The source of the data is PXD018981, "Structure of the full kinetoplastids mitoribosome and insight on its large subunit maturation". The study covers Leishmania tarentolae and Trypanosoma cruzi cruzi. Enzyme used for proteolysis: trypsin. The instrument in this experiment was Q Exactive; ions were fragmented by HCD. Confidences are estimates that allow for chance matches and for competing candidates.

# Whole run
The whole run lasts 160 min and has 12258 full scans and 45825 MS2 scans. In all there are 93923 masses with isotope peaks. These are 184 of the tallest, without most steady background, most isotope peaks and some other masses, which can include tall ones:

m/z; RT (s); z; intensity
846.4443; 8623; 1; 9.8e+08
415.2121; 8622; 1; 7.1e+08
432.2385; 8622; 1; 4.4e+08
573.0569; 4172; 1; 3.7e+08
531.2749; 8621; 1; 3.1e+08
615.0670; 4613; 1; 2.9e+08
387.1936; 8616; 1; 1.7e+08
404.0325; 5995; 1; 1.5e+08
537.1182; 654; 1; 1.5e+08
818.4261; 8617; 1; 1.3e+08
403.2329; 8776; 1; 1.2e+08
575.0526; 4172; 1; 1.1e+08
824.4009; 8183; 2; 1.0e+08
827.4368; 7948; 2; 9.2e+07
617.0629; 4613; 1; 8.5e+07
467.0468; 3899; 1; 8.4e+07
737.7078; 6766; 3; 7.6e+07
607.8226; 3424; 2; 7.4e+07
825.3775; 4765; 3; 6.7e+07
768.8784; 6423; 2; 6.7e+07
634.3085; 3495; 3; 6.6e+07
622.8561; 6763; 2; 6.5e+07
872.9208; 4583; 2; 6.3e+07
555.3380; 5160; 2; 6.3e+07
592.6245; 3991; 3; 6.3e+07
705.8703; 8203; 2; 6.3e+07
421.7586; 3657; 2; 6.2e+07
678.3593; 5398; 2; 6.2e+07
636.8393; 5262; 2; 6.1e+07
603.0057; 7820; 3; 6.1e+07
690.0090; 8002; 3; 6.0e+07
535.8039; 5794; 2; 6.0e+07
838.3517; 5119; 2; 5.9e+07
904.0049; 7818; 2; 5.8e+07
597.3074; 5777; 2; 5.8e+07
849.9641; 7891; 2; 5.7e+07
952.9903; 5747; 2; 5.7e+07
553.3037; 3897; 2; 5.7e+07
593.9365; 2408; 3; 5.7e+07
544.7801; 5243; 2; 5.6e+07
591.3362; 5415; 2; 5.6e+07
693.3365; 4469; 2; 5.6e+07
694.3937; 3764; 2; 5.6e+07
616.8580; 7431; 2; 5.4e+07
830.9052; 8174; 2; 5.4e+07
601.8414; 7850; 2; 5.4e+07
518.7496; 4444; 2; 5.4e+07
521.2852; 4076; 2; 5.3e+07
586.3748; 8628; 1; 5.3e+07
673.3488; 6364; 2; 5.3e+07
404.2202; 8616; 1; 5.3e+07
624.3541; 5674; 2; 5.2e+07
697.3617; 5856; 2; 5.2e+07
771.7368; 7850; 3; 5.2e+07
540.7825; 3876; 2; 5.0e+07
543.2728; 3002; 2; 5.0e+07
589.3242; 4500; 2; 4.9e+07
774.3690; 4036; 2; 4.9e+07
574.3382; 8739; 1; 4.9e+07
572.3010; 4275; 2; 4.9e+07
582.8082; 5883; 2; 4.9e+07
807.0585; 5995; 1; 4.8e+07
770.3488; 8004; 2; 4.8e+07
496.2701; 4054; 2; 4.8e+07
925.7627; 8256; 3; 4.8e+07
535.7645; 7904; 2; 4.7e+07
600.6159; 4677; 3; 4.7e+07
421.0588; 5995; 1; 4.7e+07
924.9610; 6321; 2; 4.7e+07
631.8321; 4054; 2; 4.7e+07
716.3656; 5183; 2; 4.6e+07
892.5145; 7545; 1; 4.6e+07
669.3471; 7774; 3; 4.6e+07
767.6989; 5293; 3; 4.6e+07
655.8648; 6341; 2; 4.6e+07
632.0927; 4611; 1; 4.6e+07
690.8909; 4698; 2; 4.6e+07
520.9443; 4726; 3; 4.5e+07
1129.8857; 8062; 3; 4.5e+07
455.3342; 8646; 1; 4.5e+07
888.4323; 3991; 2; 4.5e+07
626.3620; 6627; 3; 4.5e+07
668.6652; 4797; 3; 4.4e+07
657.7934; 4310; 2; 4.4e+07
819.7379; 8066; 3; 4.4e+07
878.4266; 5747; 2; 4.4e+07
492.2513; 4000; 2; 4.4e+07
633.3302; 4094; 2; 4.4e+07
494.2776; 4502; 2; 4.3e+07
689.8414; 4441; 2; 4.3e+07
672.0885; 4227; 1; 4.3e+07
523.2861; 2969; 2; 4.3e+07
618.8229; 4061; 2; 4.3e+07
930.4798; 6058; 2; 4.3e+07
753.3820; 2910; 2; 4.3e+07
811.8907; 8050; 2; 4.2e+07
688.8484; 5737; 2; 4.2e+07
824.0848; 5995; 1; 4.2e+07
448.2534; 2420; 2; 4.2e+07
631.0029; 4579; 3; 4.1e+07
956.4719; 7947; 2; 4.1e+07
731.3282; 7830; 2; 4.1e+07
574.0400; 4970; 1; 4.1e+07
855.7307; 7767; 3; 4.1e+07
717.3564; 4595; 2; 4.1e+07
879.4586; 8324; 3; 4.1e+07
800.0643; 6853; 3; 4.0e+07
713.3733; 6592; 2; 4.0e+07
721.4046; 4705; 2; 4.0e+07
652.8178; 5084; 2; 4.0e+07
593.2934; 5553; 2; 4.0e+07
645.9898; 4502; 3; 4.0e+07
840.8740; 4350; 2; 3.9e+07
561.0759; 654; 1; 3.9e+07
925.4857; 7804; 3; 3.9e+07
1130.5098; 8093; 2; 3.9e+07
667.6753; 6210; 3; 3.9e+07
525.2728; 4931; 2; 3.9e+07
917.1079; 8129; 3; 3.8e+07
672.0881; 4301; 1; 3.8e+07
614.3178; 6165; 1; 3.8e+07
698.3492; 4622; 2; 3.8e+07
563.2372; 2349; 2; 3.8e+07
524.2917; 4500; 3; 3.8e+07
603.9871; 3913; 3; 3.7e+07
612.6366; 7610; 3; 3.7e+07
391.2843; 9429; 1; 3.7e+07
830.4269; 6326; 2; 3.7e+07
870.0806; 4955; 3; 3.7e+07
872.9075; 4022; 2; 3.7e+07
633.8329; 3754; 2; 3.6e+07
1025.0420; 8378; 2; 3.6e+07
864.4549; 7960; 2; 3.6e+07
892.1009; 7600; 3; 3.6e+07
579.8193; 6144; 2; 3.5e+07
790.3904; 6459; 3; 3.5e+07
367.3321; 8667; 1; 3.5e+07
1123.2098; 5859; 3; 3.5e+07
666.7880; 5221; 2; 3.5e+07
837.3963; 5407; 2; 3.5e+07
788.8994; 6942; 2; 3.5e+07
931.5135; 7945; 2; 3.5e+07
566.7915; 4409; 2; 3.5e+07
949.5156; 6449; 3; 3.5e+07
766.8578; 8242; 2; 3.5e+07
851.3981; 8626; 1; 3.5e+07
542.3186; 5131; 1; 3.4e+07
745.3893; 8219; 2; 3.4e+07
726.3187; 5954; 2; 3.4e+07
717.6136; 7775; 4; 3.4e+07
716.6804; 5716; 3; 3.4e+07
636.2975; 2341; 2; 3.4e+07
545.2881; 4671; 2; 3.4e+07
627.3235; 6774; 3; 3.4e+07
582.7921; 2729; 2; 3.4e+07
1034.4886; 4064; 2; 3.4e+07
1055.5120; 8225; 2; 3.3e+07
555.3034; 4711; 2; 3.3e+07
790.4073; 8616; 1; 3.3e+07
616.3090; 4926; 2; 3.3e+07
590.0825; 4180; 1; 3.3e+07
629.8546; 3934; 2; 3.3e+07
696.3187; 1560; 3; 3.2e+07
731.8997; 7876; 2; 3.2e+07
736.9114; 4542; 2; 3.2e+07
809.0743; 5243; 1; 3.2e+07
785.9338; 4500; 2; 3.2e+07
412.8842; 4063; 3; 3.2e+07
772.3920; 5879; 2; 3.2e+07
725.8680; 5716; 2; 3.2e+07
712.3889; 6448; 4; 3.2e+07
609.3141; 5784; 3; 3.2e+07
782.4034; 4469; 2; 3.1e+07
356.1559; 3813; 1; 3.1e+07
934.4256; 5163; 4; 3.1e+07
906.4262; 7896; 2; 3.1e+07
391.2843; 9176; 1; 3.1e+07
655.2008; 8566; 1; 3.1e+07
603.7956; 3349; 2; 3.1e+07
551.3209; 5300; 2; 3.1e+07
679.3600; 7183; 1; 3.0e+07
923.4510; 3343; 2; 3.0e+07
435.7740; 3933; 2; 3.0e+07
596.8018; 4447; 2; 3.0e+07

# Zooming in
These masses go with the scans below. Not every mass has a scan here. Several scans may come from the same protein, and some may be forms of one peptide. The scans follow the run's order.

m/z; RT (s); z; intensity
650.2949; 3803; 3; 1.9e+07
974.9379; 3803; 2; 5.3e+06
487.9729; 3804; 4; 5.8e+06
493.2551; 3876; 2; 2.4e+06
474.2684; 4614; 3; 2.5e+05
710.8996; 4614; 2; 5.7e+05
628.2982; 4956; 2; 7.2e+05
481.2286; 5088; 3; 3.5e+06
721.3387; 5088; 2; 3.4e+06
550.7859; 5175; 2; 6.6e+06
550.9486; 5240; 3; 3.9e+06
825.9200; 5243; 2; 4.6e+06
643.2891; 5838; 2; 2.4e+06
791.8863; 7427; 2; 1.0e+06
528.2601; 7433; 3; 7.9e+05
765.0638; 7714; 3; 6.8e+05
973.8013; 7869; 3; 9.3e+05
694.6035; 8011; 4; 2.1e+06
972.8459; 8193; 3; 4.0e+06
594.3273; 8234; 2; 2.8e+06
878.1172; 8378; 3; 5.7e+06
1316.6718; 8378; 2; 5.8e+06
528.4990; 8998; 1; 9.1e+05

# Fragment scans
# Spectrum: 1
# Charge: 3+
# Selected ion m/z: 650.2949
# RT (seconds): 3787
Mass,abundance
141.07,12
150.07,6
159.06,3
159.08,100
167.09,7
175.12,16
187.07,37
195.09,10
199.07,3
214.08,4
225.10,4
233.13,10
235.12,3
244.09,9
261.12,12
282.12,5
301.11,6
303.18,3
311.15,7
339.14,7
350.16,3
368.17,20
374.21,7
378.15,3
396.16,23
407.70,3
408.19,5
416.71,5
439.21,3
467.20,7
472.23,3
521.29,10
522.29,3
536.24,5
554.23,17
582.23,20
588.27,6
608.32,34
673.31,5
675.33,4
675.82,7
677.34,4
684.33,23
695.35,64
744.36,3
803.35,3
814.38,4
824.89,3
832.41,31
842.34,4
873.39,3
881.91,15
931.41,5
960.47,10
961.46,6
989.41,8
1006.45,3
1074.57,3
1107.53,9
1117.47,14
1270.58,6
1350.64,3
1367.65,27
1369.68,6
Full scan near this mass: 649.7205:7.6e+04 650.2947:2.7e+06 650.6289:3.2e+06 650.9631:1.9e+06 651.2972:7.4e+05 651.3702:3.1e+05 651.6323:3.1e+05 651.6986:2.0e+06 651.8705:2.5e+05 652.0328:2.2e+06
Ion assignments: y1 +R = 175.12, y2 +Q = 303.18, y3 +A = 374.21, y4 +F = 521.29, y5 +S = 608.32, y6 +S = 695.35, y7 +H = 832.41, y7++ = 416.71, y8 +Q = 960.47, y9 +F = 1107.53, y10 +Y = 1270.58, y11 +P = 1367.65, y11++ = 684.33, y14++ +SGH = 824.89, y16++ +GG = 881.91, y16+++ = 588.27, b2 +DA = 187.07, b3 +G = 244.09, b4 +G = 301.11, b7 +SGH = 582.23, b9 +PY = 842.34, b10 +F = 989.41, b11 +Q = 1117.47, y6-H2O = 677.34, y7-H2O++ = 407.70, y7-NH3++ = 408.19, y8-NH3++ = 472.23, y11-H2O++ = 675.33, y11-NH3++ = 675.82, y16-NH3++ = 873.39, a2 = 159.08, internal GH-CO = 167.09, internal GH = 195.09, internal HS = 225.10, internal PY-CO = 233.13, internal HP = 235.12, internal PY = 261.12, internal SGH = 282.12, internal GSGH = 339.14, internal PYFQH = 673.31
Possible sequences:
- DAGGSGHPYFQHSSFAQR (prob. 0.99)

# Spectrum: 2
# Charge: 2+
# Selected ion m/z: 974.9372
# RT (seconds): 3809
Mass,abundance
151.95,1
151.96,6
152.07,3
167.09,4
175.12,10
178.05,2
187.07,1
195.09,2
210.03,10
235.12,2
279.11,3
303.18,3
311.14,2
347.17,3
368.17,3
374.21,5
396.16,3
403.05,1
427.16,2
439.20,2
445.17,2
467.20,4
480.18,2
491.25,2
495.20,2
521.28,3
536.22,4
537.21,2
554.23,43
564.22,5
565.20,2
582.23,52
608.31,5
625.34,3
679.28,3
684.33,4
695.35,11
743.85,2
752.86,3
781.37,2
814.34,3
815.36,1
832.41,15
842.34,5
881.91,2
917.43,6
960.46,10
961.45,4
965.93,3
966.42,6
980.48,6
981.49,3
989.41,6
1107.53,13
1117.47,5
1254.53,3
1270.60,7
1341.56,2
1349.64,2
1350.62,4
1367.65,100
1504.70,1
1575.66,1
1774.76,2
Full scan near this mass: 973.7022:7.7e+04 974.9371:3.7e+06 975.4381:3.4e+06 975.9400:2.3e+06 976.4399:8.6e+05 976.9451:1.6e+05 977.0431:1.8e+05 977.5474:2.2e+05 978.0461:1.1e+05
Same neutral mass as scan 1, at another charge and at about the same time. Recurring here: scan 1's y6, y7, y8, y9, y10, y11, y11++ and y16++.
Ion assignments: y1 +R = 175.12, y2 +Q = 303.18, y3 +A = 374.21, y4 +F = 521.28, y5 +S = 608.31, y6 +S = 695.35, y7 +H = 832.41, y8 +Q = 960.46, y9 +F = 1107.53, y10 +Y = 1270.60, y11 +P = 1367.65, y11++ = 684.33, y12 +H = 1504.70, y12++ = 752.86, y13++ +G = 781.37, y16++ +GGS = 881.91, y17++ +A = 917.43, b2 +DA = 187.07, b6 = 445.17, b7 +H = 582.23, b8 +P = 679.28, b9 +Y = 842.34, b10 +F = 989.41, b11 +Q = 1117.47, b12 +H = 1254.53, b13 +S = 1341.56, b15 +SF = 1575.66, b17 +AQ = 1774.76, y11-H2O = 1349.64, y11-NH3 = 1350.62, y12-H2O++ = 743.85, b6-H2O = 427.16, b7-H2O = 564.22, a7 = 554.23, a9 = 814.34, parent-H2O++ = 965.93, parent-NH3++ = 966.42, internal GH-CO = 167.09, internal GH = 195.09, internal HP = 235.12
Possible sequences:
- DAGGSGHPYFQHSSFAQR (prob. 0.99)

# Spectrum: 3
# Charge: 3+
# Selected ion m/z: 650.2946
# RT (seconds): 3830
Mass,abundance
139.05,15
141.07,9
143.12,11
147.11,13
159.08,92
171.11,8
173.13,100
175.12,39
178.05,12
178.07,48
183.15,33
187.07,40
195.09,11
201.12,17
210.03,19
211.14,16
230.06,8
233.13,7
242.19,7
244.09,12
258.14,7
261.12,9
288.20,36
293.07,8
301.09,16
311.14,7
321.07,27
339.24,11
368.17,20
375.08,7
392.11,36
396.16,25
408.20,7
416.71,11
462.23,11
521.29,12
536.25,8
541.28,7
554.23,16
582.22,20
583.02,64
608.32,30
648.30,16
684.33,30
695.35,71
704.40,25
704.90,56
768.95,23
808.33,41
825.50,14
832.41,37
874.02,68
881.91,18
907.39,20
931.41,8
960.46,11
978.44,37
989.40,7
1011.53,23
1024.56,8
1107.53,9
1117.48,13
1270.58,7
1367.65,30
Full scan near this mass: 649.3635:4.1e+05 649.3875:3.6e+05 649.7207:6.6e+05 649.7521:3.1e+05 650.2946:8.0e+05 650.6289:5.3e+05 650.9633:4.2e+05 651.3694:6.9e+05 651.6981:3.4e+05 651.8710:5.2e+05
Same precursor as scan 1. The peaks in common include scan 1's y7, y7++, y8, y9, y10, y11, y11++ and y16++.
Ion assignments: y1 +R = 175.12, y4 +FAQ = 521.29, y5 +S = 608.32, y6 +S = 695.35, y7 +H = 832.41, y7++ = 416.71, y8 +Q = 960.46, y9 +F = 1107.53, y10 +Y = 1270.58, y11 +P = 1367.65, y11++ = 684.33, y16++ = 881.91, b2 +DA = 187.07, b3 +G = 244.09, b7 = 582.22, b10 +PYF = 989.40, b11 +Q = 1117.48, y7-NH3++ = 408.20, a2 = 159.08, a7 = 554.23, internal PYFQ = 536.25
Possible sequences:
- DAGGSGHPYFQHSSFAQR (prob. 0.99)

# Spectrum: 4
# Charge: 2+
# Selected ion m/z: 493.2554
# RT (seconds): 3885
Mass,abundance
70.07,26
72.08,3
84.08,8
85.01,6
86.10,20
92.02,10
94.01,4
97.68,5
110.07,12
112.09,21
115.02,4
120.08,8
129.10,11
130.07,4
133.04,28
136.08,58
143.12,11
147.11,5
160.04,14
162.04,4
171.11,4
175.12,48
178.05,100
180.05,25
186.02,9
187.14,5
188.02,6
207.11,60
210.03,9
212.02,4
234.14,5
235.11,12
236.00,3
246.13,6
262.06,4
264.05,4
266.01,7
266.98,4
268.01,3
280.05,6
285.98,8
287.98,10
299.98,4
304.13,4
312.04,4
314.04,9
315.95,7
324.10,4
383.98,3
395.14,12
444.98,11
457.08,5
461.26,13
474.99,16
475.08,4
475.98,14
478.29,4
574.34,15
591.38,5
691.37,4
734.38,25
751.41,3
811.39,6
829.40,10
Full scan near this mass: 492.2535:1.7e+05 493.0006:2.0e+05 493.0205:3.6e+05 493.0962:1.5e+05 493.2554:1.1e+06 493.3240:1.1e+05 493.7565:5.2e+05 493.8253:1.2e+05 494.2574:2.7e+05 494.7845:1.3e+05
Ion assignments: y1 +R = 175.12, y3 +FR = 478.29, y4 +L = 591.38, y5 +C(cam) = 751.41, b2 +AY = 235.11, b3 +C(cam) = 395.14, b6 +LFR = 811.39, y3-NH3 = 461.26, y4-NH3 = 574.34, y5-NH3 = 734.38, a2 = 207.11, imm(L/I) = 86.10, imm(R-NH3) = 112.09, imm(F) = 120.08, imm(C(cam)) = 133.04, imm(Y) = 136.08
Possible sequences:
- AYC(cam)LFRR (prob. 0.35)
- none of these (prob. 0.65)

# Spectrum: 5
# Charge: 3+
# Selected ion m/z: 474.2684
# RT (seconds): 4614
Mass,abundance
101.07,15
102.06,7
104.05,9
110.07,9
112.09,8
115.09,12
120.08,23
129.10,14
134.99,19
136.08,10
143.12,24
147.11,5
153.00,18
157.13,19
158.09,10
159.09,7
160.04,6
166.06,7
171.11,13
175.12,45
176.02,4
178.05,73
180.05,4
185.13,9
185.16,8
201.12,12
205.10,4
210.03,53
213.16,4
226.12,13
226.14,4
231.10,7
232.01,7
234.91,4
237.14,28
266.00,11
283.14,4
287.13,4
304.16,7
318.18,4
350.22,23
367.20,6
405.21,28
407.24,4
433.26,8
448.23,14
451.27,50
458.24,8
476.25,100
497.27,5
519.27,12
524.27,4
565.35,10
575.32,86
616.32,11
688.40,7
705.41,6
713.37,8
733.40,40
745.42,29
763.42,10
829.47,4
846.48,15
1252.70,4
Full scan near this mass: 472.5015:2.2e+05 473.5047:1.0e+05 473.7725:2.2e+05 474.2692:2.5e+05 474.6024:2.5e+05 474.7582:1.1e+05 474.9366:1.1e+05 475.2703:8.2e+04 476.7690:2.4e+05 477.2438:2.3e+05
Ion assignments: y1 +R = 175.12, y2 +E = 304.16, y3 +T = 405.21, y4 +A = 476.25, y5 +V = 575.32, y6 +L = 688.40, y7 +G = 745.42, b2 +VH = 237.14, b3 +I = 350.22, b4 +T = 451.27, b4++ = 226.14, b7 +PQG = 733.40, b7++ = 367.20, b8 +L = 846.48, y1-NH3 = 158.09, y2-NH3 = 287.13, y4-H2O = 458.24, b4-H2O = 433.26, b8-NH3 = 829.47, internal GL-CO = 143.12, internal GL = 171.11, internal LV-CO = 185.16, internal LV = 213.16, internal PQ = 226.12, internal TE = 231.10, internal PQG = 283.14, imm(Q) = 101.07, imm(E) = 102.06, imm(H) = 110.07, imm(R-NH3) = 112.09
Possible sequences:
- VHITPQGLVATER (prob. 0.99)

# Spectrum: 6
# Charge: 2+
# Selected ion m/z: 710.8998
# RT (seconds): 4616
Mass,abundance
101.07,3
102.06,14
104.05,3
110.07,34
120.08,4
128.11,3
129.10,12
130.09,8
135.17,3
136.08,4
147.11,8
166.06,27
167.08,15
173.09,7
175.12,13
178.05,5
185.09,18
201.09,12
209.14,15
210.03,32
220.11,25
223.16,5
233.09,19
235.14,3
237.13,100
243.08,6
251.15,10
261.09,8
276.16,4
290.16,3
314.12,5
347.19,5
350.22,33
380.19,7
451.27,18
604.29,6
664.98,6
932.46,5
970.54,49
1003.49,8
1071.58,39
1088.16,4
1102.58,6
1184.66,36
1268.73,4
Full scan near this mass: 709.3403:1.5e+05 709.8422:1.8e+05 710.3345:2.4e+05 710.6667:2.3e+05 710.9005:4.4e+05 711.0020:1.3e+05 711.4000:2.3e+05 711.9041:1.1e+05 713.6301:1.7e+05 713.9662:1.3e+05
The same neutral mass as scan 5, in a different charge state and at about the same time. Shared peaks include scan 5's b2, b3, b4 and y1.
Ion assignments: y1 +R = 175.12, y9 = 970.54, y10 +T = 1071.58, y11 +I = 1184.66, b2 +VH = 237.13, b3 +I = 350.22, b4 +T = 451.27, a2 = 209.14, internal AT = 173.09, internal HI-CO = 223.16, internal HI = 251.15, imm(Q) = 101.07, imm(E) = 102.06, imm(H) = 110.07
Possible sequences:
- VHITPQGLVATER (prob. 0.90)

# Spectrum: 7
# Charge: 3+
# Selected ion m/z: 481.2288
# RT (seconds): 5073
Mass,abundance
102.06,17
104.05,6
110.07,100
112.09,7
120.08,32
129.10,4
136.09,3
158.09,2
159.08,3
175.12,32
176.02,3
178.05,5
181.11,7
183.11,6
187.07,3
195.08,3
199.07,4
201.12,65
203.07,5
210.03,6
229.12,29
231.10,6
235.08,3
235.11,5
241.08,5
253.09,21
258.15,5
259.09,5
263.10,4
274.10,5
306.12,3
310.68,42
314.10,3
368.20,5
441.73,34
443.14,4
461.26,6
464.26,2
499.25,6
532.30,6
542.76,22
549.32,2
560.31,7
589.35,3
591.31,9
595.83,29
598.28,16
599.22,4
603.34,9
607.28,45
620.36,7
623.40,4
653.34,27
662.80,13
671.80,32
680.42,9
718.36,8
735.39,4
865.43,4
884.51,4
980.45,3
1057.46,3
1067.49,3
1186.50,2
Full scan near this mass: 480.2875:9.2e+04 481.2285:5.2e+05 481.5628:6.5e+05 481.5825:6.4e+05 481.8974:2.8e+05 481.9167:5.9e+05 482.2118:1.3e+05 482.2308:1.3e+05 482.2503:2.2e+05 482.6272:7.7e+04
Ion assignments: y1 +R = 175.12, y4 +AFR = 549.32, y5 +A = 620.36, y5++ = 310.68, y6 +D = 735.39, y6++ = 368.20, y7++ +F = 441.73, y8++ +D = 499.25, y9++ +S = 542.76, y10++ +E = 607.28, y11++ +E = 671.80, b2 +VE = 229.12, y1-NH3 = 158.09, y3-NH3 = 461.26, y4-NH3 = 532.30, y5-NH3 = 603.34, y6-NH3 = 718.36, y7-NH3 = 865.43, y8-NH3 = 980.45, y9-NH3 = 1067.49, y10-H2O++ = 598.28, y11-H2O++ = 662.80, a2 = 201.12, internal DA-CO = 159.08, internal DA = 187.07, internal SD = 203.07, internal EE-CO = 231.10, internal DF-CO = 235.11, internal EE-H2O = 241.08, internal EE = 259.09, internal DF = 263.10, imm(E) = 102.06, imm(R-NH3) = 112.09, imm(F) = 120.08
Possible sequences:
- VEESDFDAAFRR (prob. 0.99)

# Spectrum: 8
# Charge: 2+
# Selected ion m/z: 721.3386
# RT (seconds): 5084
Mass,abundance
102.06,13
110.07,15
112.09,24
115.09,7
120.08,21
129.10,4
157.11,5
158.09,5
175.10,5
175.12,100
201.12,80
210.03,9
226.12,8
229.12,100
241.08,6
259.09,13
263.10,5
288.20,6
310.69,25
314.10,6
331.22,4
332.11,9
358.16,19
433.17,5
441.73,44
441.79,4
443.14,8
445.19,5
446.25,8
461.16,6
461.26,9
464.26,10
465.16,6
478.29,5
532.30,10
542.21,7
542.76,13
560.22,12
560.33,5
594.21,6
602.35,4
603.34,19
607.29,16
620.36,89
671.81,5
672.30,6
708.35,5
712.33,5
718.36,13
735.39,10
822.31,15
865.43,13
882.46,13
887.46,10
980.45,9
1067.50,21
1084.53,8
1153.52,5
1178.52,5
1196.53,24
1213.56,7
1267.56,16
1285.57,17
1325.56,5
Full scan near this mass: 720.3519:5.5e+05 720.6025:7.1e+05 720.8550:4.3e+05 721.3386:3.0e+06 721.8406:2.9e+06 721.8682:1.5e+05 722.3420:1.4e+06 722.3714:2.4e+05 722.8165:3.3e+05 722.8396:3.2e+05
Same neutral mass as scan 7, in a different charge state and at about the same time. The peaks in common include scan 7's b2, y1, y5, y6, y7++, y9++, y10++ and y11++.
Ion assignments: y1 +R = 175.12, y2 +R = 331.22, y3 +F = 478.29, y5 +AA = 620.36, y6 +D = 735.39, y7 +F = 882.46, y7++ = 441.73, y9 +SD = 1084.53, y9++ = 542.76, y10 +E = 1213.56, y10++ = 607.29, y11++ +E = 671.81, b2 +VE = 229.12, b3 +E = 358.16, b4 +S = 445.19, b5 +D = 560.22, b11 = 1267.56, y1-H2O = 157.11, y1-NH3 = 158.09, y3-NH3 = 461.26, y4-NH3 = 532.30, y5-NH3 = 603.34, y6-NH3 = 718.36, y7-NH3 = 865.43, y8-NH3 = 980.45, y9-NH3 = 1067.50, y10-NH3 = 1196.53, y11-NH3 = 1325.56, b5-H2O = 542.21, a2 = 201.12, parent-H2O++ = 712.33, internal EE-H2O = 241.08, internal EE = 259.09, internal DF = 263.10, internal ESD-H2O = 314.10, internal ESD = 332.11, internal AAFR = 446.25, internal SDFD = 465.16, imm(E) = 102.06, imm(R-NH3) = 112.09, imm(F) = 120.08
Possible sequences:
- VEESDFDAAFRR (prob. 0.99)

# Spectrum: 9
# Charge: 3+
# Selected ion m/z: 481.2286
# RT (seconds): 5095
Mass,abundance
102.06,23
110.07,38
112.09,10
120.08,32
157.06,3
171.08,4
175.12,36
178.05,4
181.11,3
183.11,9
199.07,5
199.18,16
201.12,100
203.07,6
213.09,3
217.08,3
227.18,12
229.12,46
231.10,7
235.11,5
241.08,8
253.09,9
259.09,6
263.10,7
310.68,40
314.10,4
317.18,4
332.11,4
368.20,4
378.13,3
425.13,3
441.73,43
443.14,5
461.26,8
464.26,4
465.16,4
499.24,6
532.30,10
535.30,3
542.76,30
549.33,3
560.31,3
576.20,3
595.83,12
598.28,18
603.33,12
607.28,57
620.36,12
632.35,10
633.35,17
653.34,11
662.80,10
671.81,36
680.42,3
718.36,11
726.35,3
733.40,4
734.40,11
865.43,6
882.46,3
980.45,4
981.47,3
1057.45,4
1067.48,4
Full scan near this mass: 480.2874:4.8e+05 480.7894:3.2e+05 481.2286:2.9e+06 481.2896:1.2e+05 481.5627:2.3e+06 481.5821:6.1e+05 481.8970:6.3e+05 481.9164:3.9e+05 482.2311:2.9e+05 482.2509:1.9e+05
The same precursor as scan 7 and at about the same time. The peaks in common include scan 7's y5, y5++, y6++, y7++, y8++, y9++, y10++ and y11++.
Ion assignments: y1 +R = 175.12, y4 +AFR = 549.33, y5 +A = 620.36, y5++ = 310.68, y6++ +D = 368.20, y7 +F = 882.46, y7++ = 441.73, y8++ +D = 499.24, y9++ +S = 542.76, y10++ +E = 607.28, y11++ +E = 671.81, b2 +VE = 229.12, y3-NH3 = 461.26, y4-NH3 = 532.30, y5-NH3 = 603.33, y6-NH3 = 718.36, y7-NH3 = 865.43, y9-NH3 = 1067.48, y10-H2O++ = 598.28, y11-H2O++ = 662.80, a2 = 201.12, internal ES-H2O = 199.07, internal SD = 203.07, internal ES = 217.08, internal EE-CO = 231.10, internal DF-CO = 235.11, internal EE-H2O = 241.08, internal EE = 259.09, internal DF = 263.10, internal ESD-H2O = 314.10, internal ESD = 332.11, internal DFD = 378.13, internal SDFD = 465.16, imm(E) = 102.06, imm(R-NH3) = 112.09, imm(F) = 120.08
Possible sequences:
- VEESDFDAAFRR (prob. 0.99)

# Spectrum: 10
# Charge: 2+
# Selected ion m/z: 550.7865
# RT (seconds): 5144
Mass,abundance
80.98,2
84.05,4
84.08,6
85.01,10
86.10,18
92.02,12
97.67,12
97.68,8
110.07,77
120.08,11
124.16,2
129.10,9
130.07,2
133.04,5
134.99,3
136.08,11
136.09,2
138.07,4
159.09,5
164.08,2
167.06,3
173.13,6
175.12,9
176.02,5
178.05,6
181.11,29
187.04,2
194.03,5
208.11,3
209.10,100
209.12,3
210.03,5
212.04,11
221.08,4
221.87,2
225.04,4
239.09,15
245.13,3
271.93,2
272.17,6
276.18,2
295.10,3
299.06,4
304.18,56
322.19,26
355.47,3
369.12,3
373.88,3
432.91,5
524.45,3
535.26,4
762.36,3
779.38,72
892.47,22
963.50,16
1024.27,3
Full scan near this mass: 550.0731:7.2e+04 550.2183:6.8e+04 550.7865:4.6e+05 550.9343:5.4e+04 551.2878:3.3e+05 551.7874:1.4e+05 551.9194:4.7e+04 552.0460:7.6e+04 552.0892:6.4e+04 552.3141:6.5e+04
Ion assignments: y1 +R = 175.12, y4 +WSS = 535.26, y6 +PF = 779.38, y7 +I = 892.47, y8 +A = 963.50, b2 +HA = 209.10, b3 +I = 322.19, y2-NH3 = 245.13, y6-NH3 = 762.36, b3-H2O = 304.18, a2 = 181.11, imm(L/I) = 86.10, imm(H) = 110.07, imm(F) = 120.08, imm(W) = 159.09
Possible sequences:
- HAIPFWSSR (prob. 0.99)

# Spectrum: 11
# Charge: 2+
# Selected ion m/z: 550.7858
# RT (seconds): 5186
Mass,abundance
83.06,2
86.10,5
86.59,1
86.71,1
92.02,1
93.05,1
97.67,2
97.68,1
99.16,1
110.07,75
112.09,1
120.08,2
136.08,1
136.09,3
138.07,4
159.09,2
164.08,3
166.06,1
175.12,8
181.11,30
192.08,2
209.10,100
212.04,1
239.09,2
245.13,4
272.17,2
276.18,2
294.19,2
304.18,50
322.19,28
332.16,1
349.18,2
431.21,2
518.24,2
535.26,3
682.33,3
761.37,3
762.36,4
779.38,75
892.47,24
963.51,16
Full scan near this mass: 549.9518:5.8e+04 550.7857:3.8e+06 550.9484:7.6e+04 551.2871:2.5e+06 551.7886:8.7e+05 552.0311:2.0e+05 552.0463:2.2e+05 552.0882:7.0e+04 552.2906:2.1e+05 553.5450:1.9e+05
The same precursor as scan 10. The peaks in common include scan 10's b2, b3, y1, y4, y6, y7 and y8.
Ion assignments: y1 +R = 175.12, y3 +SS = 349.18, y4 +W = 535.26, y5 +F = 682.33, y6 +P = 779.38, y7 +I = 892.47, y8 +A = 963.51, b2 +HA = 209.10, b3 +I = 322.19, y2-NH3 = 245.13, y3-NH3 = 332.16, y4-NH3 = 518.24, y6-H2O = 761.37, y6-NH3 = 762.36, b3-H2O = 304.18, a2 = 181.11, a3 = 294.19, internal PFW = 431.21, imm(L/I) = 86.10, imm(H) = 110.07, imm(R-NH3) = 112.09, imm(F) = 120.08, imm(W) = 159.09
Possible sequences:
- HAIPFWSSR (prob. 0.99)

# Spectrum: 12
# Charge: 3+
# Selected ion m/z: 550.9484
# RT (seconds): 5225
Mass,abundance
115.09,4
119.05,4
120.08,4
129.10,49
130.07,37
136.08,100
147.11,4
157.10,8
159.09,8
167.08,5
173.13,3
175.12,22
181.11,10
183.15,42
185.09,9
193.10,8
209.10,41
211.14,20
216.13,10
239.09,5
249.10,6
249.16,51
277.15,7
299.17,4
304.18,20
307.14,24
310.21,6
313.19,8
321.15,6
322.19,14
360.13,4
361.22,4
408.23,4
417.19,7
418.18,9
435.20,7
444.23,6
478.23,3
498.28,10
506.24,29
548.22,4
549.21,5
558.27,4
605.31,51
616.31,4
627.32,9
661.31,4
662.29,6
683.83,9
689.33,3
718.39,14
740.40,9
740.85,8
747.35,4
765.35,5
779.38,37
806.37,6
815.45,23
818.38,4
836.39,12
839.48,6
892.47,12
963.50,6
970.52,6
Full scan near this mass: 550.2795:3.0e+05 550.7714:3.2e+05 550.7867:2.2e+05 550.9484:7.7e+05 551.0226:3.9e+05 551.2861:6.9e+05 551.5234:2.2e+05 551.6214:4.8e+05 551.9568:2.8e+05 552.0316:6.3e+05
Ion assignments: y1 +K = 147.11, y2 +C(cam) = 307.14, y3 +Q = 435.20, y4 +A = 506.24, y5 +V = 605.31, y6 +I = 718.39, y7 +P = 815.45, y7++ = 408.23, b4 = 478.23, b6 +WT = 765.35, b7 +A = 836.39, y1-H2O = 129.10, y3-H2O = 417.19, y3-NH3 = 418.18, b6-H2O = 747.35, b7-H2O = 818.38, a2 = 193.10, internal VAQ = 299.17, internal PIV = 310.21, internal AQC(cam) = 360.13, imm(Y) = 136.08, imm(W) = 159.09
Possible sequences:
- GYKEWTAPIVAQC(cam)K (prob. 0.99)
Probable second peptide in the scan: HAIPFWSSR [z=2] - y1 = 175.12, b2 = 209.10, b3 = 322.19, y6 = 779.38, y7 = 892.47, y8 = 963.50

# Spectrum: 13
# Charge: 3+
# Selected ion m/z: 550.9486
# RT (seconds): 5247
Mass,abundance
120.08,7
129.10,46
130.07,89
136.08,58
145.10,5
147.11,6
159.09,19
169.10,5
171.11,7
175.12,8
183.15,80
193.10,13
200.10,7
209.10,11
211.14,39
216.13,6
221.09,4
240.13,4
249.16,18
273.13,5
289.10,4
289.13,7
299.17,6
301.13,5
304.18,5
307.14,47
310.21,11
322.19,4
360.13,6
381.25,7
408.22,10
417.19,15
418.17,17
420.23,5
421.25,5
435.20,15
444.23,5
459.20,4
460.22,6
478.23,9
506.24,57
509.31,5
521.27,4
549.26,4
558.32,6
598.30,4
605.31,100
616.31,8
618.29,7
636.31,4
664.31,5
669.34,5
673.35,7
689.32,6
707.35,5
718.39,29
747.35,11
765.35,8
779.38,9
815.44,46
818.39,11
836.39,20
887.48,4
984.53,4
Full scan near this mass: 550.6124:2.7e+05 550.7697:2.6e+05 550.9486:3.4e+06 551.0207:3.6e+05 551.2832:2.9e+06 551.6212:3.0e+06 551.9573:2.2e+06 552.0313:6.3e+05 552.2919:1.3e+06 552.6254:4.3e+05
Same precursor as scan 12 and at about the same time. Shared peaks include that scan's y1, y2, y3, y4, y5, y6, y7 and y7++.
Ion assignments: y1 +K = 147.11, y2 +C(cam) = 307.14, y3 +Q = 435.20, y4 +A = 506.24, y5 +V = 605.31, y6 +I = 718.39, y7 +P = 815.44, y7++ = 408.22, b2 +GY = 221.09, b4 +KE = 478.23, b5 +W = 664.31, b6 +T = 765.35, b7 +A = 836.39, y1-H2O = 129.10, y2-H2O = 289.13, y3-H2O = 417.19, y3-NH3 = 418.17, b4-H2O = 460.22, b6-H2O = 747.35, b7-H2O = 818.39, a2 = 193.10, a5 = 636.31, internal AP = 169.10, internal VA = 171.11, internal PI-CO = 183.15, internal AQ = 200.10, internal PI = 211.14, internal QC(cam) = 289.10, internal VAQ = 299.17, internal PIV = 310.21, internal AQC(cam) = 360.13, internal APIV = 381.25, internal KEW = 444.23, internal VAQC(cam) = 459.20, internal PIVAQ = 509.31, imm(Y) = 136.08, imm(W) = 159.09
Possible sequences:
- GYKEWTAPIVAQC(cam)K (prob. 0.99)
Probable second peptide in the scan: TPHYVAPTLDHFVR [z=3] - y1 = 175.12, y3 = 421.25, b5 = 598.30, b6 = 669.34, y5 = 673.35, y7 = 887.48, y8 = 984.53

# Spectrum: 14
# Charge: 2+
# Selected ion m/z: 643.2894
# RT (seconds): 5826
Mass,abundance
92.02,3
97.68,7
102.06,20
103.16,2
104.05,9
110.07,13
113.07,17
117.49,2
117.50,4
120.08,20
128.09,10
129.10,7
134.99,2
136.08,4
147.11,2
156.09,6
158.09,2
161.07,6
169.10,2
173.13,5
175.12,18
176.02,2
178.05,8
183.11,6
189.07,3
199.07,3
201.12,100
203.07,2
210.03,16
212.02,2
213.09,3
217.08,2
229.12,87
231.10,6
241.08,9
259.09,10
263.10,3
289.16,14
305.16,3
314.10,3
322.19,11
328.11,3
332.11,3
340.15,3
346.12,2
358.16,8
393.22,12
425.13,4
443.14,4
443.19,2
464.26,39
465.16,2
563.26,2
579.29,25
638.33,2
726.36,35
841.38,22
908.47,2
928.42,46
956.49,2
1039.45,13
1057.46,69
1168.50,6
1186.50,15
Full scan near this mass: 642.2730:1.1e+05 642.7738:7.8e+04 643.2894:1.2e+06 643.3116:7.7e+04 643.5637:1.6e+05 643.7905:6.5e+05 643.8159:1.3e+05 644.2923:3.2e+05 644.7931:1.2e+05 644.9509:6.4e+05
Compared with scan 8, this peptide measures about 156.10 Da lighter. The peaks in common include that scan's b2, b3 and y1. Moved by the same mass: scan 8's y3 to 322.19 (y2 here), y5 to 464.26 (y4 here), y6 to 579.29 (y5 here), y7 to 726.36 (y6 here), y9 to 928.42 (y8 here).
Ion assignments: y1 +R = 175.12, y2 +F = 322.19, y3 +A = 393.22, y4 +A = 464.26, y5 +D = 579.29, y6 +F = 726.36, y7 +D = 841.38, y8 +S = 928.42, y9 +E = 1057.46, y10 +E = 1186.50, b2 +VE = 229.12, b3 +E = 358.16, y1-NH3 = 158.09, y2-NH3 = 305.16, y9-H2O = 1039.45, y10-H2O = 1168.50, b3-H2O = 340.15, a2 = 201.12, internal ES-H2O = 199.07, internal SD = 203.07, internal ES = 217.08, internal EE-CO = 231.10, internal EE-H2O = 241.08, internal EE = 259.09, internal DF = 263.10, internal ESD-H2O = 314.10, internal EES-H2O = 328.11, internal ESD = 332.11, internal EES = 346.12, internal SDFD = 465.16, imm(E) = 102.06, imm(F) = 120.08
Possible sequences:
- VEESDFDAAFR (prob. 0.99)

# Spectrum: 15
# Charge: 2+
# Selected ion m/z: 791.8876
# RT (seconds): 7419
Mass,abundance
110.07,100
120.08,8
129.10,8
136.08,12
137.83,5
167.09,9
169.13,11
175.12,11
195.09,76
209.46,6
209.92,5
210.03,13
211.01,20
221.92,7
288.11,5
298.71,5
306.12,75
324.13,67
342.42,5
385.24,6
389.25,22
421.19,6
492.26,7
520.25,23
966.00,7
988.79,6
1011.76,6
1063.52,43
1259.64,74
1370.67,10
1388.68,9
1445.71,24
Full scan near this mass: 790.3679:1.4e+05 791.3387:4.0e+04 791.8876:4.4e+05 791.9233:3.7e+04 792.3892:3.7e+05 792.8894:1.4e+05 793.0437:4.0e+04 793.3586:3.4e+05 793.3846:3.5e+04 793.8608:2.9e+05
Ion assignments: y1 +R = 175.12, y3 +LT = 389.25, y8 = 1063.52, y10 +PV = 1259.64, y11 +E = 1388.68, y12 +G = 1445.71, b2 +HG = 195.09, b3 +E = 324.13, b4 +P = 421.19, b5 +V = 520.25, y11-H2O = 1370.67, b3-H2O = 306.12, a2 = 167.09, a5 = 492.26, imm(H) = 110.07, imm(F) = 120.08
Possible sequences:
- HGEPVPFWEDLTR (prob. 0.99)

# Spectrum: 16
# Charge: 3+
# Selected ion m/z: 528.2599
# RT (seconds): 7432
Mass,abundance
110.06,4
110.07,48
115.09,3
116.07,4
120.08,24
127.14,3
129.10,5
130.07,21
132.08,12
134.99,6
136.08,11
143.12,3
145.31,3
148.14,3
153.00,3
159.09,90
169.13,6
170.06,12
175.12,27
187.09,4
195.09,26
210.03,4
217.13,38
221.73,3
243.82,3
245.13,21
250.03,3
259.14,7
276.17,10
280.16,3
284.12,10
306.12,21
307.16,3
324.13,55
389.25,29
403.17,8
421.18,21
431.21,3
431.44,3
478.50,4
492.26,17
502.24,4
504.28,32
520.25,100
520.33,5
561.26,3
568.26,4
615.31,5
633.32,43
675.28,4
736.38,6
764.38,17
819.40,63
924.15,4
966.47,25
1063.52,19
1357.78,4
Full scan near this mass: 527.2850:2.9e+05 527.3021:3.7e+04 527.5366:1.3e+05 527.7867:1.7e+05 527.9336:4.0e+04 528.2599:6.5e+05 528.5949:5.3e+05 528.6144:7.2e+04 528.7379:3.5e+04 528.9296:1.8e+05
Same neutral mass as scan 15, at another charge and at about the same time. Recurring here: that scan's b2, b3, b4, b5, y1, y3 and y8.
Ion assignments: y1 +R = 175.12, y2 +T = 276.17, y3 +L = 389.25, y4 +D = 504.28, y5 +E = 633.32, y6 +W = 819.40, y7 +F = 966.47, y8 +P = 1063.52, b2 +HG = 195.09, b3 +E = 324.13, b4 +P = 421.18, b5 +V = 520.25, b7 +PF = 764.38, y2-NH3 = 259.14, y5-H2O = 615.31, b3-H2O = 306.12, b4-H2O = 403.17, b5-H2O = 502.24, a5 = 492.26, a7 = 736.38, internal PF-CO = 217.13, internal PF = 245.13, internal GEP = 284.12, internal PFW = 431.21, internal PFWED = 675.28, imm(H) = 110.07, imm(F) = 120.08, imm(W) = 159.09
Possible sequences:
- HGEPVPFWEDLTR (prob. 0.99)

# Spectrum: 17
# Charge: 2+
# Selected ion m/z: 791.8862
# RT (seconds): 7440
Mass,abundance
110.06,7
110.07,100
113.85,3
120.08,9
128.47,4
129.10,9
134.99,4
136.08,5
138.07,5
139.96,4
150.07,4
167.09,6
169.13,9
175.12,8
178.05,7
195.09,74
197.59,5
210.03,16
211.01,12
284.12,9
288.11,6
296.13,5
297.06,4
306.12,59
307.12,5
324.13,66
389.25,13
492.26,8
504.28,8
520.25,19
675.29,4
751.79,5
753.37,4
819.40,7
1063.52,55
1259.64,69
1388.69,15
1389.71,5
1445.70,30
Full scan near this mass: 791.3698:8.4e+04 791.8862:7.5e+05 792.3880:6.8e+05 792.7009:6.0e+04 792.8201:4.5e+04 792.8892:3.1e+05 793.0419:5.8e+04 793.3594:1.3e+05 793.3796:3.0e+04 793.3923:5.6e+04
Same neutral mass as scan 16, in a different charge state and at about the same time. The peaks in common include scan 16's b2, b3, b5, y1, y3, y4, y6 and y8.
Ion assignments: y1 +R = 175.12, y3 +LT = 389.25, y4 +D = 504.28, y6 +WE = 819.40, y8 +PF = 1063.52, y10 +PV = 1259.64, y11 +E = 1388.69, y12 +G = 1445.70, b2 +HG = 195.09, b3 +E = 324.13, b5 +PV = 520.25, b3-H2O = 306.12, a2 = 167.09, a3 = 296.13, a5 = 492.26, internal GEP = 284.12, imm(H) = 110.07, imm(F) = 120.08
Possible sequences:
- HGEPVPFWEDLTR (prob. 0.99)

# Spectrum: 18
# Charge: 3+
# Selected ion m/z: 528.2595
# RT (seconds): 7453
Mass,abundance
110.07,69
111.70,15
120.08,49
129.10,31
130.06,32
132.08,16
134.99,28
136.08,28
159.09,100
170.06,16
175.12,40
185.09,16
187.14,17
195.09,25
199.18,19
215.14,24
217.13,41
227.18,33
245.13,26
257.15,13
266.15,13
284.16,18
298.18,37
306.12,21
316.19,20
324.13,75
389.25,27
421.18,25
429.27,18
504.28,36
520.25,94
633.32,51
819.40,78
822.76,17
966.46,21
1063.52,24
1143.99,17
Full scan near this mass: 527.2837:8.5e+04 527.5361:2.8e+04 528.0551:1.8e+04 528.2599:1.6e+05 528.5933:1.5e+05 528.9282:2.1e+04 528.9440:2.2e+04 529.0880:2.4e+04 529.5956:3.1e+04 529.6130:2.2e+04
The same neutral mass as scan 17, in a different charge state and at about the same time. Shared peaks include scan 17's b2, b3, b5, y1, y3, y4, y6 and y8.
Ion assignments: y1 +R = 175.12, y3 +LT = 389.25, y4 +D = 504.28, y5 +E = 633.32, y6 +W = 819.40, y7 +F = 966.46, y8 +P = 1063.52, b2 +HG = 195.09, b3 +E = 324.13, b4 +P = 421.18, b5 +V = 520.25, b3-H2O = 306.12, internal LT-CO = 187.14, internal LT = 215.14, internal PF-CO = 217.13, internal PF = 245.13, imm(H) = 110.07, imm(F) = 120.08, imm(W) = 159.09
Possible sequences:
- HGEPVPFWEDLTR (prob. 0.99)

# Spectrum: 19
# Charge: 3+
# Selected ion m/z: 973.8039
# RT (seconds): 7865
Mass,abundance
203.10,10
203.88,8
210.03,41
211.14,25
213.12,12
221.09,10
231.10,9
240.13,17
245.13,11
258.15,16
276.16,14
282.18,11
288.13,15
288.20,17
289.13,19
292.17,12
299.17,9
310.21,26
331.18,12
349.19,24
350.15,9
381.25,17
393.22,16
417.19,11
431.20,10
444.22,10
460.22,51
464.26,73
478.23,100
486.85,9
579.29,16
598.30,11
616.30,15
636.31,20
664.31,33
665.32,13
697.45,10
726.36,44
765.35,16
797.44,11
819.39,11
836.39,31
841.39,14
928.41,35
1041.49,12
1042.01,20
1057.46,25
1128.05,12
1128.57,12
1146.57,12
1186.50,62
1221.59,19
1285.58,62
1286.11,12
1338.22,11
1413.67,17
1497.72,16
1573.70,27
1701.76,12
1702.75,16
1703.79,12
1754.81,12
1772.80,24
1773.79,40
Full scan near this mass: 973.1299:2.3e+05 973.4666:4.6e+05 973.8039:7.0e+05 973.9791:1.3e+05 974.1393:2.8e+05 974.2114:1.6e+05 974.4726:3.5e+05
Ion assignments: y3 +AFR = 393.22, y4 +A = 464.26, y5 +D = 579.29, y6 +F = 726.36, y7 +D = 841.39, y8 +S = 928.41, y9 +E = 1057.46, y10 +E = 1186.50, y11 +V = 1285.58, y12 +K = 1413.67, y13 +C(cam) = 1573.70, y14 +Q = 1701.76, y15 +A = 1772.80, y18++ +PIV = 1041.49, b2 +GY = 221.09, b3 +K = 349.19, b4 +E = 478.23, b5 +W = 664.31, b6 +T = 765.35, b7 +A = 836.39, y15-H2O = 1754.81, b3-H2O = 331.18, b4-H2O = 460.22, b10-NH3 = 1128.57, internal PI = 211.14, internal KE-H2O = 240.13, internal KE = 258.15, internal API = 282.18, internal WT = 288.13, internal C(cam)K = 289.13, internal YK = 292.17, internal VAQ = 299.17, internal PIV = 310.21, internal APIV = 381.25, internal KEW = 444.22, y14 isotope = 1702.75, y15 isotope = 1773.79
Possible sequences:
- GYKEWTAPIVAQC(cam)KVEESDFDAAFR via the M+2 peak (prob. 0.98)

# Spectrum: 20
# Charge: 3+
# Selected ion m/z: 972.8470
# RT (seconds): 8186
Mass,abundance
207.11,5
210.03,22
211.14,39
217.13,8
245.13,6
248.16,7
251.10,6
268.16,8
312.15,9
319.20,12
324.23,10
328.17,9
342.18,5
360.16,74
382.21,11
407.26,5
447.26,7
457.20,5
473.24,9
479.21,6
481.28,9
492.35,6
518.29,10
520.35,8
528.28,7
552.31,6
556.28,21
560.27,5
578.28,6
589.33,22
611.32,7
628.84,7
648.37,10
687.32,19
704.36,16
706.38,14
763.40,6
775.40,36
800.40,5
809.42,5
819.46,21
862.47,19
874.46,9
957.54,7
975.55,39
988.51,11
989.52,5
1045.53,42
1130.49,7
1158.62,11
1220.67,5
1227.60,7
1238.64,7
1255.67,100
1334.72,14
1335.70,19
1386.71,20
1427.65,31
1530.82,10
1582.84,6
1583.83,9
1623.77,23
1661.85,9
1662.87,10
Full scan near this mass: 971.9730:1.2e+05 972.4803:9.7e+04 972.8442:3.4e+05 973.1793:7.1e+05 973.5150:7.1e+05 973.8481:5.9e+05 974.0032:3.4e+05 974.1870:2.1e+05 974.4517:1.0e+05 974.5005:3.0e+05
Ion assignments: y2 +TK = 248.16, y3 +A = 319.20, y4 +Q = 447.26, y5 +A = 518.29, y6 +A = 589.33, y7 +D = 704.36, y8 +A = 775.40, y9 +V = 874.46, y10 +N = 988.51, y11 +G = 1045.53, y12 +I = 1158.62, y13 +P = 1255.67, y14 +M = 1386.71, y16 +PV = 1582.84, b6 = 648.37, b7 +D = 763.40, b7++ = 382.21, b8 +V = 862.47, b9 +L = 975.55, b12 +PFD = 1334.72, b14 +PV = 1530.82, b15 +M = 1661.85, y13-NH3 = 1238.64, b3-NH3 = 268.16, b9-H2O = 957.54, b10-NH3++ = 528.28, internal LP = 211.14, internal PF-CO = 217.13, internal PF = 245.13, internal SY = 251.10, internal DPV = 312.15, internal PVM = 328.17, internal MPI = 342.18, internal PFD = 360.16, internal LPFD = 473.24, internal SYLD = 479.21, internal PIGNV = 481.28, internal PIGNVA = 552.31, internal PFDPV = 556.28, internal PFDPVM = 687.32, y16 isotope = 1583.83, b15 isotope = 1662.87
Possible sequences:
- GVKSYLDVLPFDPVMPIGNVADAAQATK (prob. 0.99)

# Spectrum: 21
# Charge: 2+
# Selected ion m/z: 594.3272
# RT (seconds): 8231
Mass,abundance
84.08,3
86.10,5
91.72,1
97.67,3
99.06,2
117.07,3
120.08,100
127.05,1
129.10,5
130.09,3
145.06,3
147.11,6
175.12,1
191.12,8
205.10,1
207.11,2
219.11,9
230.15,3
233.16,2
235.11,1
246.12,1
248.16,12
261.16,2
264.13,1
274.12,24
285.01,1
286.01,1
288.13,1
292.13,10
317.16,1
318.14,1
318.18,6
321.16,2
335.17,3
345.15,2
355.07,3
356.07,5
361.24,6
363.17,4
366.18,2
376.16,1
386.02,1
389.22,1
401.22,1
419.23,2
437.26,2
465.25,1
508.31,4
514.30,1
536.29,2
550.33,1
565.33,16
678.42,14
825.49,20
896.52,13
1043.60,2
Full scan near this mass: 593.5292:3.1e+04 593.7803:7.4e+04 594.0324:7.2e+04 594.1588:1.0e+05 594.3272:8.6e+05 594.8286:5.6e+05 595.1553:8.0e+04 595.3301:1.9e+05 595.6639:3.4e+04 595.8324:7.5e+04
Ion assignments: y1 +K = 147.11, y2 +T = 248.16, y3 +L = 361.24, y4 +F = 508.31, y5 +G = 565.33, y6 +L = 678.42, y7 +F = 825.49, y8 +A = 896.52, y9 +F = 1043.60, b2 +GS = 145.06, b3 +F = 292.13, b4 +A = 363.17, y1-H2O = 129.10, y1-NH3 = 130.09, y2-H2O = 230.15, b2-H2O = 127.05, b3-H2O = 274.12, b4-H2O = 345.15, a2 = 117.07, a3 = 264.13, a4 = 335.17, internal FA-CO = 191.12, internal GF = 205.10, internal SF-CO = 207.11, internal FA = 219.11, internal FL-CO = 233.16, internal SF = 235.11, internal FL = 261.16, internal FLG = 318.18, internal FAF = 366.18, internal AFLG = 389.22, internal GFLT = 419.23, internal FLGF = 465.25, imm(K-NH3) = 84.08, imm(L/I) = 86.10, imm(F) = 120.08
Possible sequences:
- GSFAFLGFLTK (prob. 0.99)

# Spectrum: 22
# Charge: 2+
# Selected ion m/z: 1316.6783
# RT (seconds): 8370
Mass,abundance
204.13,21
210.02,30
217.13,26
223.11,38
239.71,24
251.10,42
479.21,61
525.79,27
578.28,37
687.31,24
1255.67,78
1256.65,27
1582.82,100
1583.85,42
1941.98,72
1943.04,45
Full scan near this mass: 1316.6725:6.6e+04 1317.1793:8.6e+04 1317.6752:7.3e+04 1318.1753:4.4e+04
Compared with scan 20, the neutral mass is about 284.18 Da lighter. The peaks in common include scan 20's y13 and y16. Moved by the same mass: scan 20's b8 to 578.28 (b5 here).
Ion assignments: y13 = 1255.67, y16 +PVM = 1582.82, y19 +PFD = 1941.98, b2 +SY = 251.10, b4 +LD = 479.21, b5 +V = 578.28, a2 = 223.11, internal PFDPVM = 687.31
Possible sequences:
- SYLDVLPFDPVMPIGNVADAAQATK (prob. 0.90)

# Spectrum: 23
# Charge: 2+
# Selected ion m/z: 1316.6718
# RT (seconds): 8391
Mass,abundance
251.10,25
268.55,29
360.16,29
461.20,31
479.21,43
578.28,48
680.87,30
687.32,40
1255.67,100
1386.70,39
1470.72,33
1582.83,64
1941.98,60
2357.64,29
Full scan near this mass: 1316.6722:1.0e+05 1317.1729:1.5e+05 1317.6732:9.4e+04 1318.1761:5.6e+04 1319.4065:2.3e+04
The same precursor as scan 22 and at about the same time. Shared peaks include that scan's b2, b4, b5, y13, y16 and y19.
Ion assignments: y13 = 1255.67, y14 +M = 1386.70, y16 +PV = 1582.83, y19 +PFD = 1941.98, b2 +SY = 251.10, b4 +LD = 479.21, b5 +V = 578.28, y7-NH3 = 687.32, b4-H2O = 461.20, internal PFD = 360.16
Possible sequences:
- SYLDVLPFDPVMPIGNVADAAQATK (prob. 0.90)

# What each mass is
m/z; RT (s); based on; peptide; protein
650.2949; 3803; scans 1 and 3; DAGGSGHPYFQHSSFAQR; Uncharacterized protein (A0A640KV72)
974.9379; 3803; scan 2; DAGGSGHPYFQHSSFAQR; Uncharacterized protein (A0A640KV72)
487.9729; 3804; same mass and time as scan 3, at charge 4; DAGGSGHPYFQHSSFAQR; Uncharacterized protein (A0A640KV72)
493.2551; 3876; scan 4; AYC(cam)LFRR (only a guess); Uncharacterized protein (A0A640KV72), if the peptide is right
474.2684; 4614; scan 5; VHITPQGLVATER; Uncharacterized protein (A0A640KV72)
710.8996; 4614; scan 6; VHITPQGLVATER; Uncharacterized protein (A0A640KV72)
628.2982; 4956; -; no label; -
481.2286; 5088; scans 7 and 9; VEESDFDAAFRR; Uncharacterized protein (A0A640KV72)
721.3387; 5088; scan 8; VEESDFDAAFRR; Uncharacterized protein (A0A640KV72)
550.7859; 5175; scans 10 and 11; HAIPFWSSR; Uncharacterized protein (A0A640KV72)
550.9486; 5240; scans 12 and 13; GYKEWTAPIVAQC(cam)K; Uncharacterized protein (A0A640KV72)
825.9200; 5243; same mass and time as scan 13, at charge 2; GYKEWTAPIVAQC(cam)K; Uncharacterized protein (A0A640KV72)
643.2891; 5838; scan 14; VEESDFDAAFR; Uncharacterized protein (A0A640KV72)
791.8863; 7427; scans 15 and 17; HGEPVPFWEDLTR; Uncharacterized protein (A0A640KV72)
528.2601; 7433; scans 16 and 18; HGEPVPFWEDLTR; Uncharacterized protein (A0A640KV72)
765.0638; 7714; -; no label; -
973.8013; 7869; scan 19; GYKEWTAPIVAQC(cam)KVEESDFDAAFR via the M+2 peak; Uncharacterized protein (A0A640KV72)
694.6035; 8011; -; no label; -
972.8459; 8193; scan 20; GVKSYLDVLPFDPVMPIGNVADAAQATK; Uncharacterized protein (A0A640KV72)
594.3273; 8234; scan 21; GSFAFLGFLTK; Uncharacterized protein (A0A640KV72)
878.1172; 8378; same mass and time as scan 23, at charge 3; SYLDVLPFDPVMPIGNVADAAQATK; Uncharacterized protein (A0A640KV72)
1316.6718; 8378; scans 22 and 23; SYLDVLPFDPVMPIGNVADAAQATK; Uncharacterized protein (A0A640KV72)
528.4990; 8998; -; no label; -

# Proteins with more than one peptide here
- Scans 1, 2, 3, 5, 6, 7, 8, 9, 10, 11, 12, 13, 14, 15, 16, 17, 18, 19, 20, 21, 22 and 23: 11 peptides of Uncharacterized protein (LtaPh_3538400, A0A640KV72). These scans cover residues 31-43, 79-102, 111-164 and 172-198 of its 316 residues. Scan 4 may belong here too.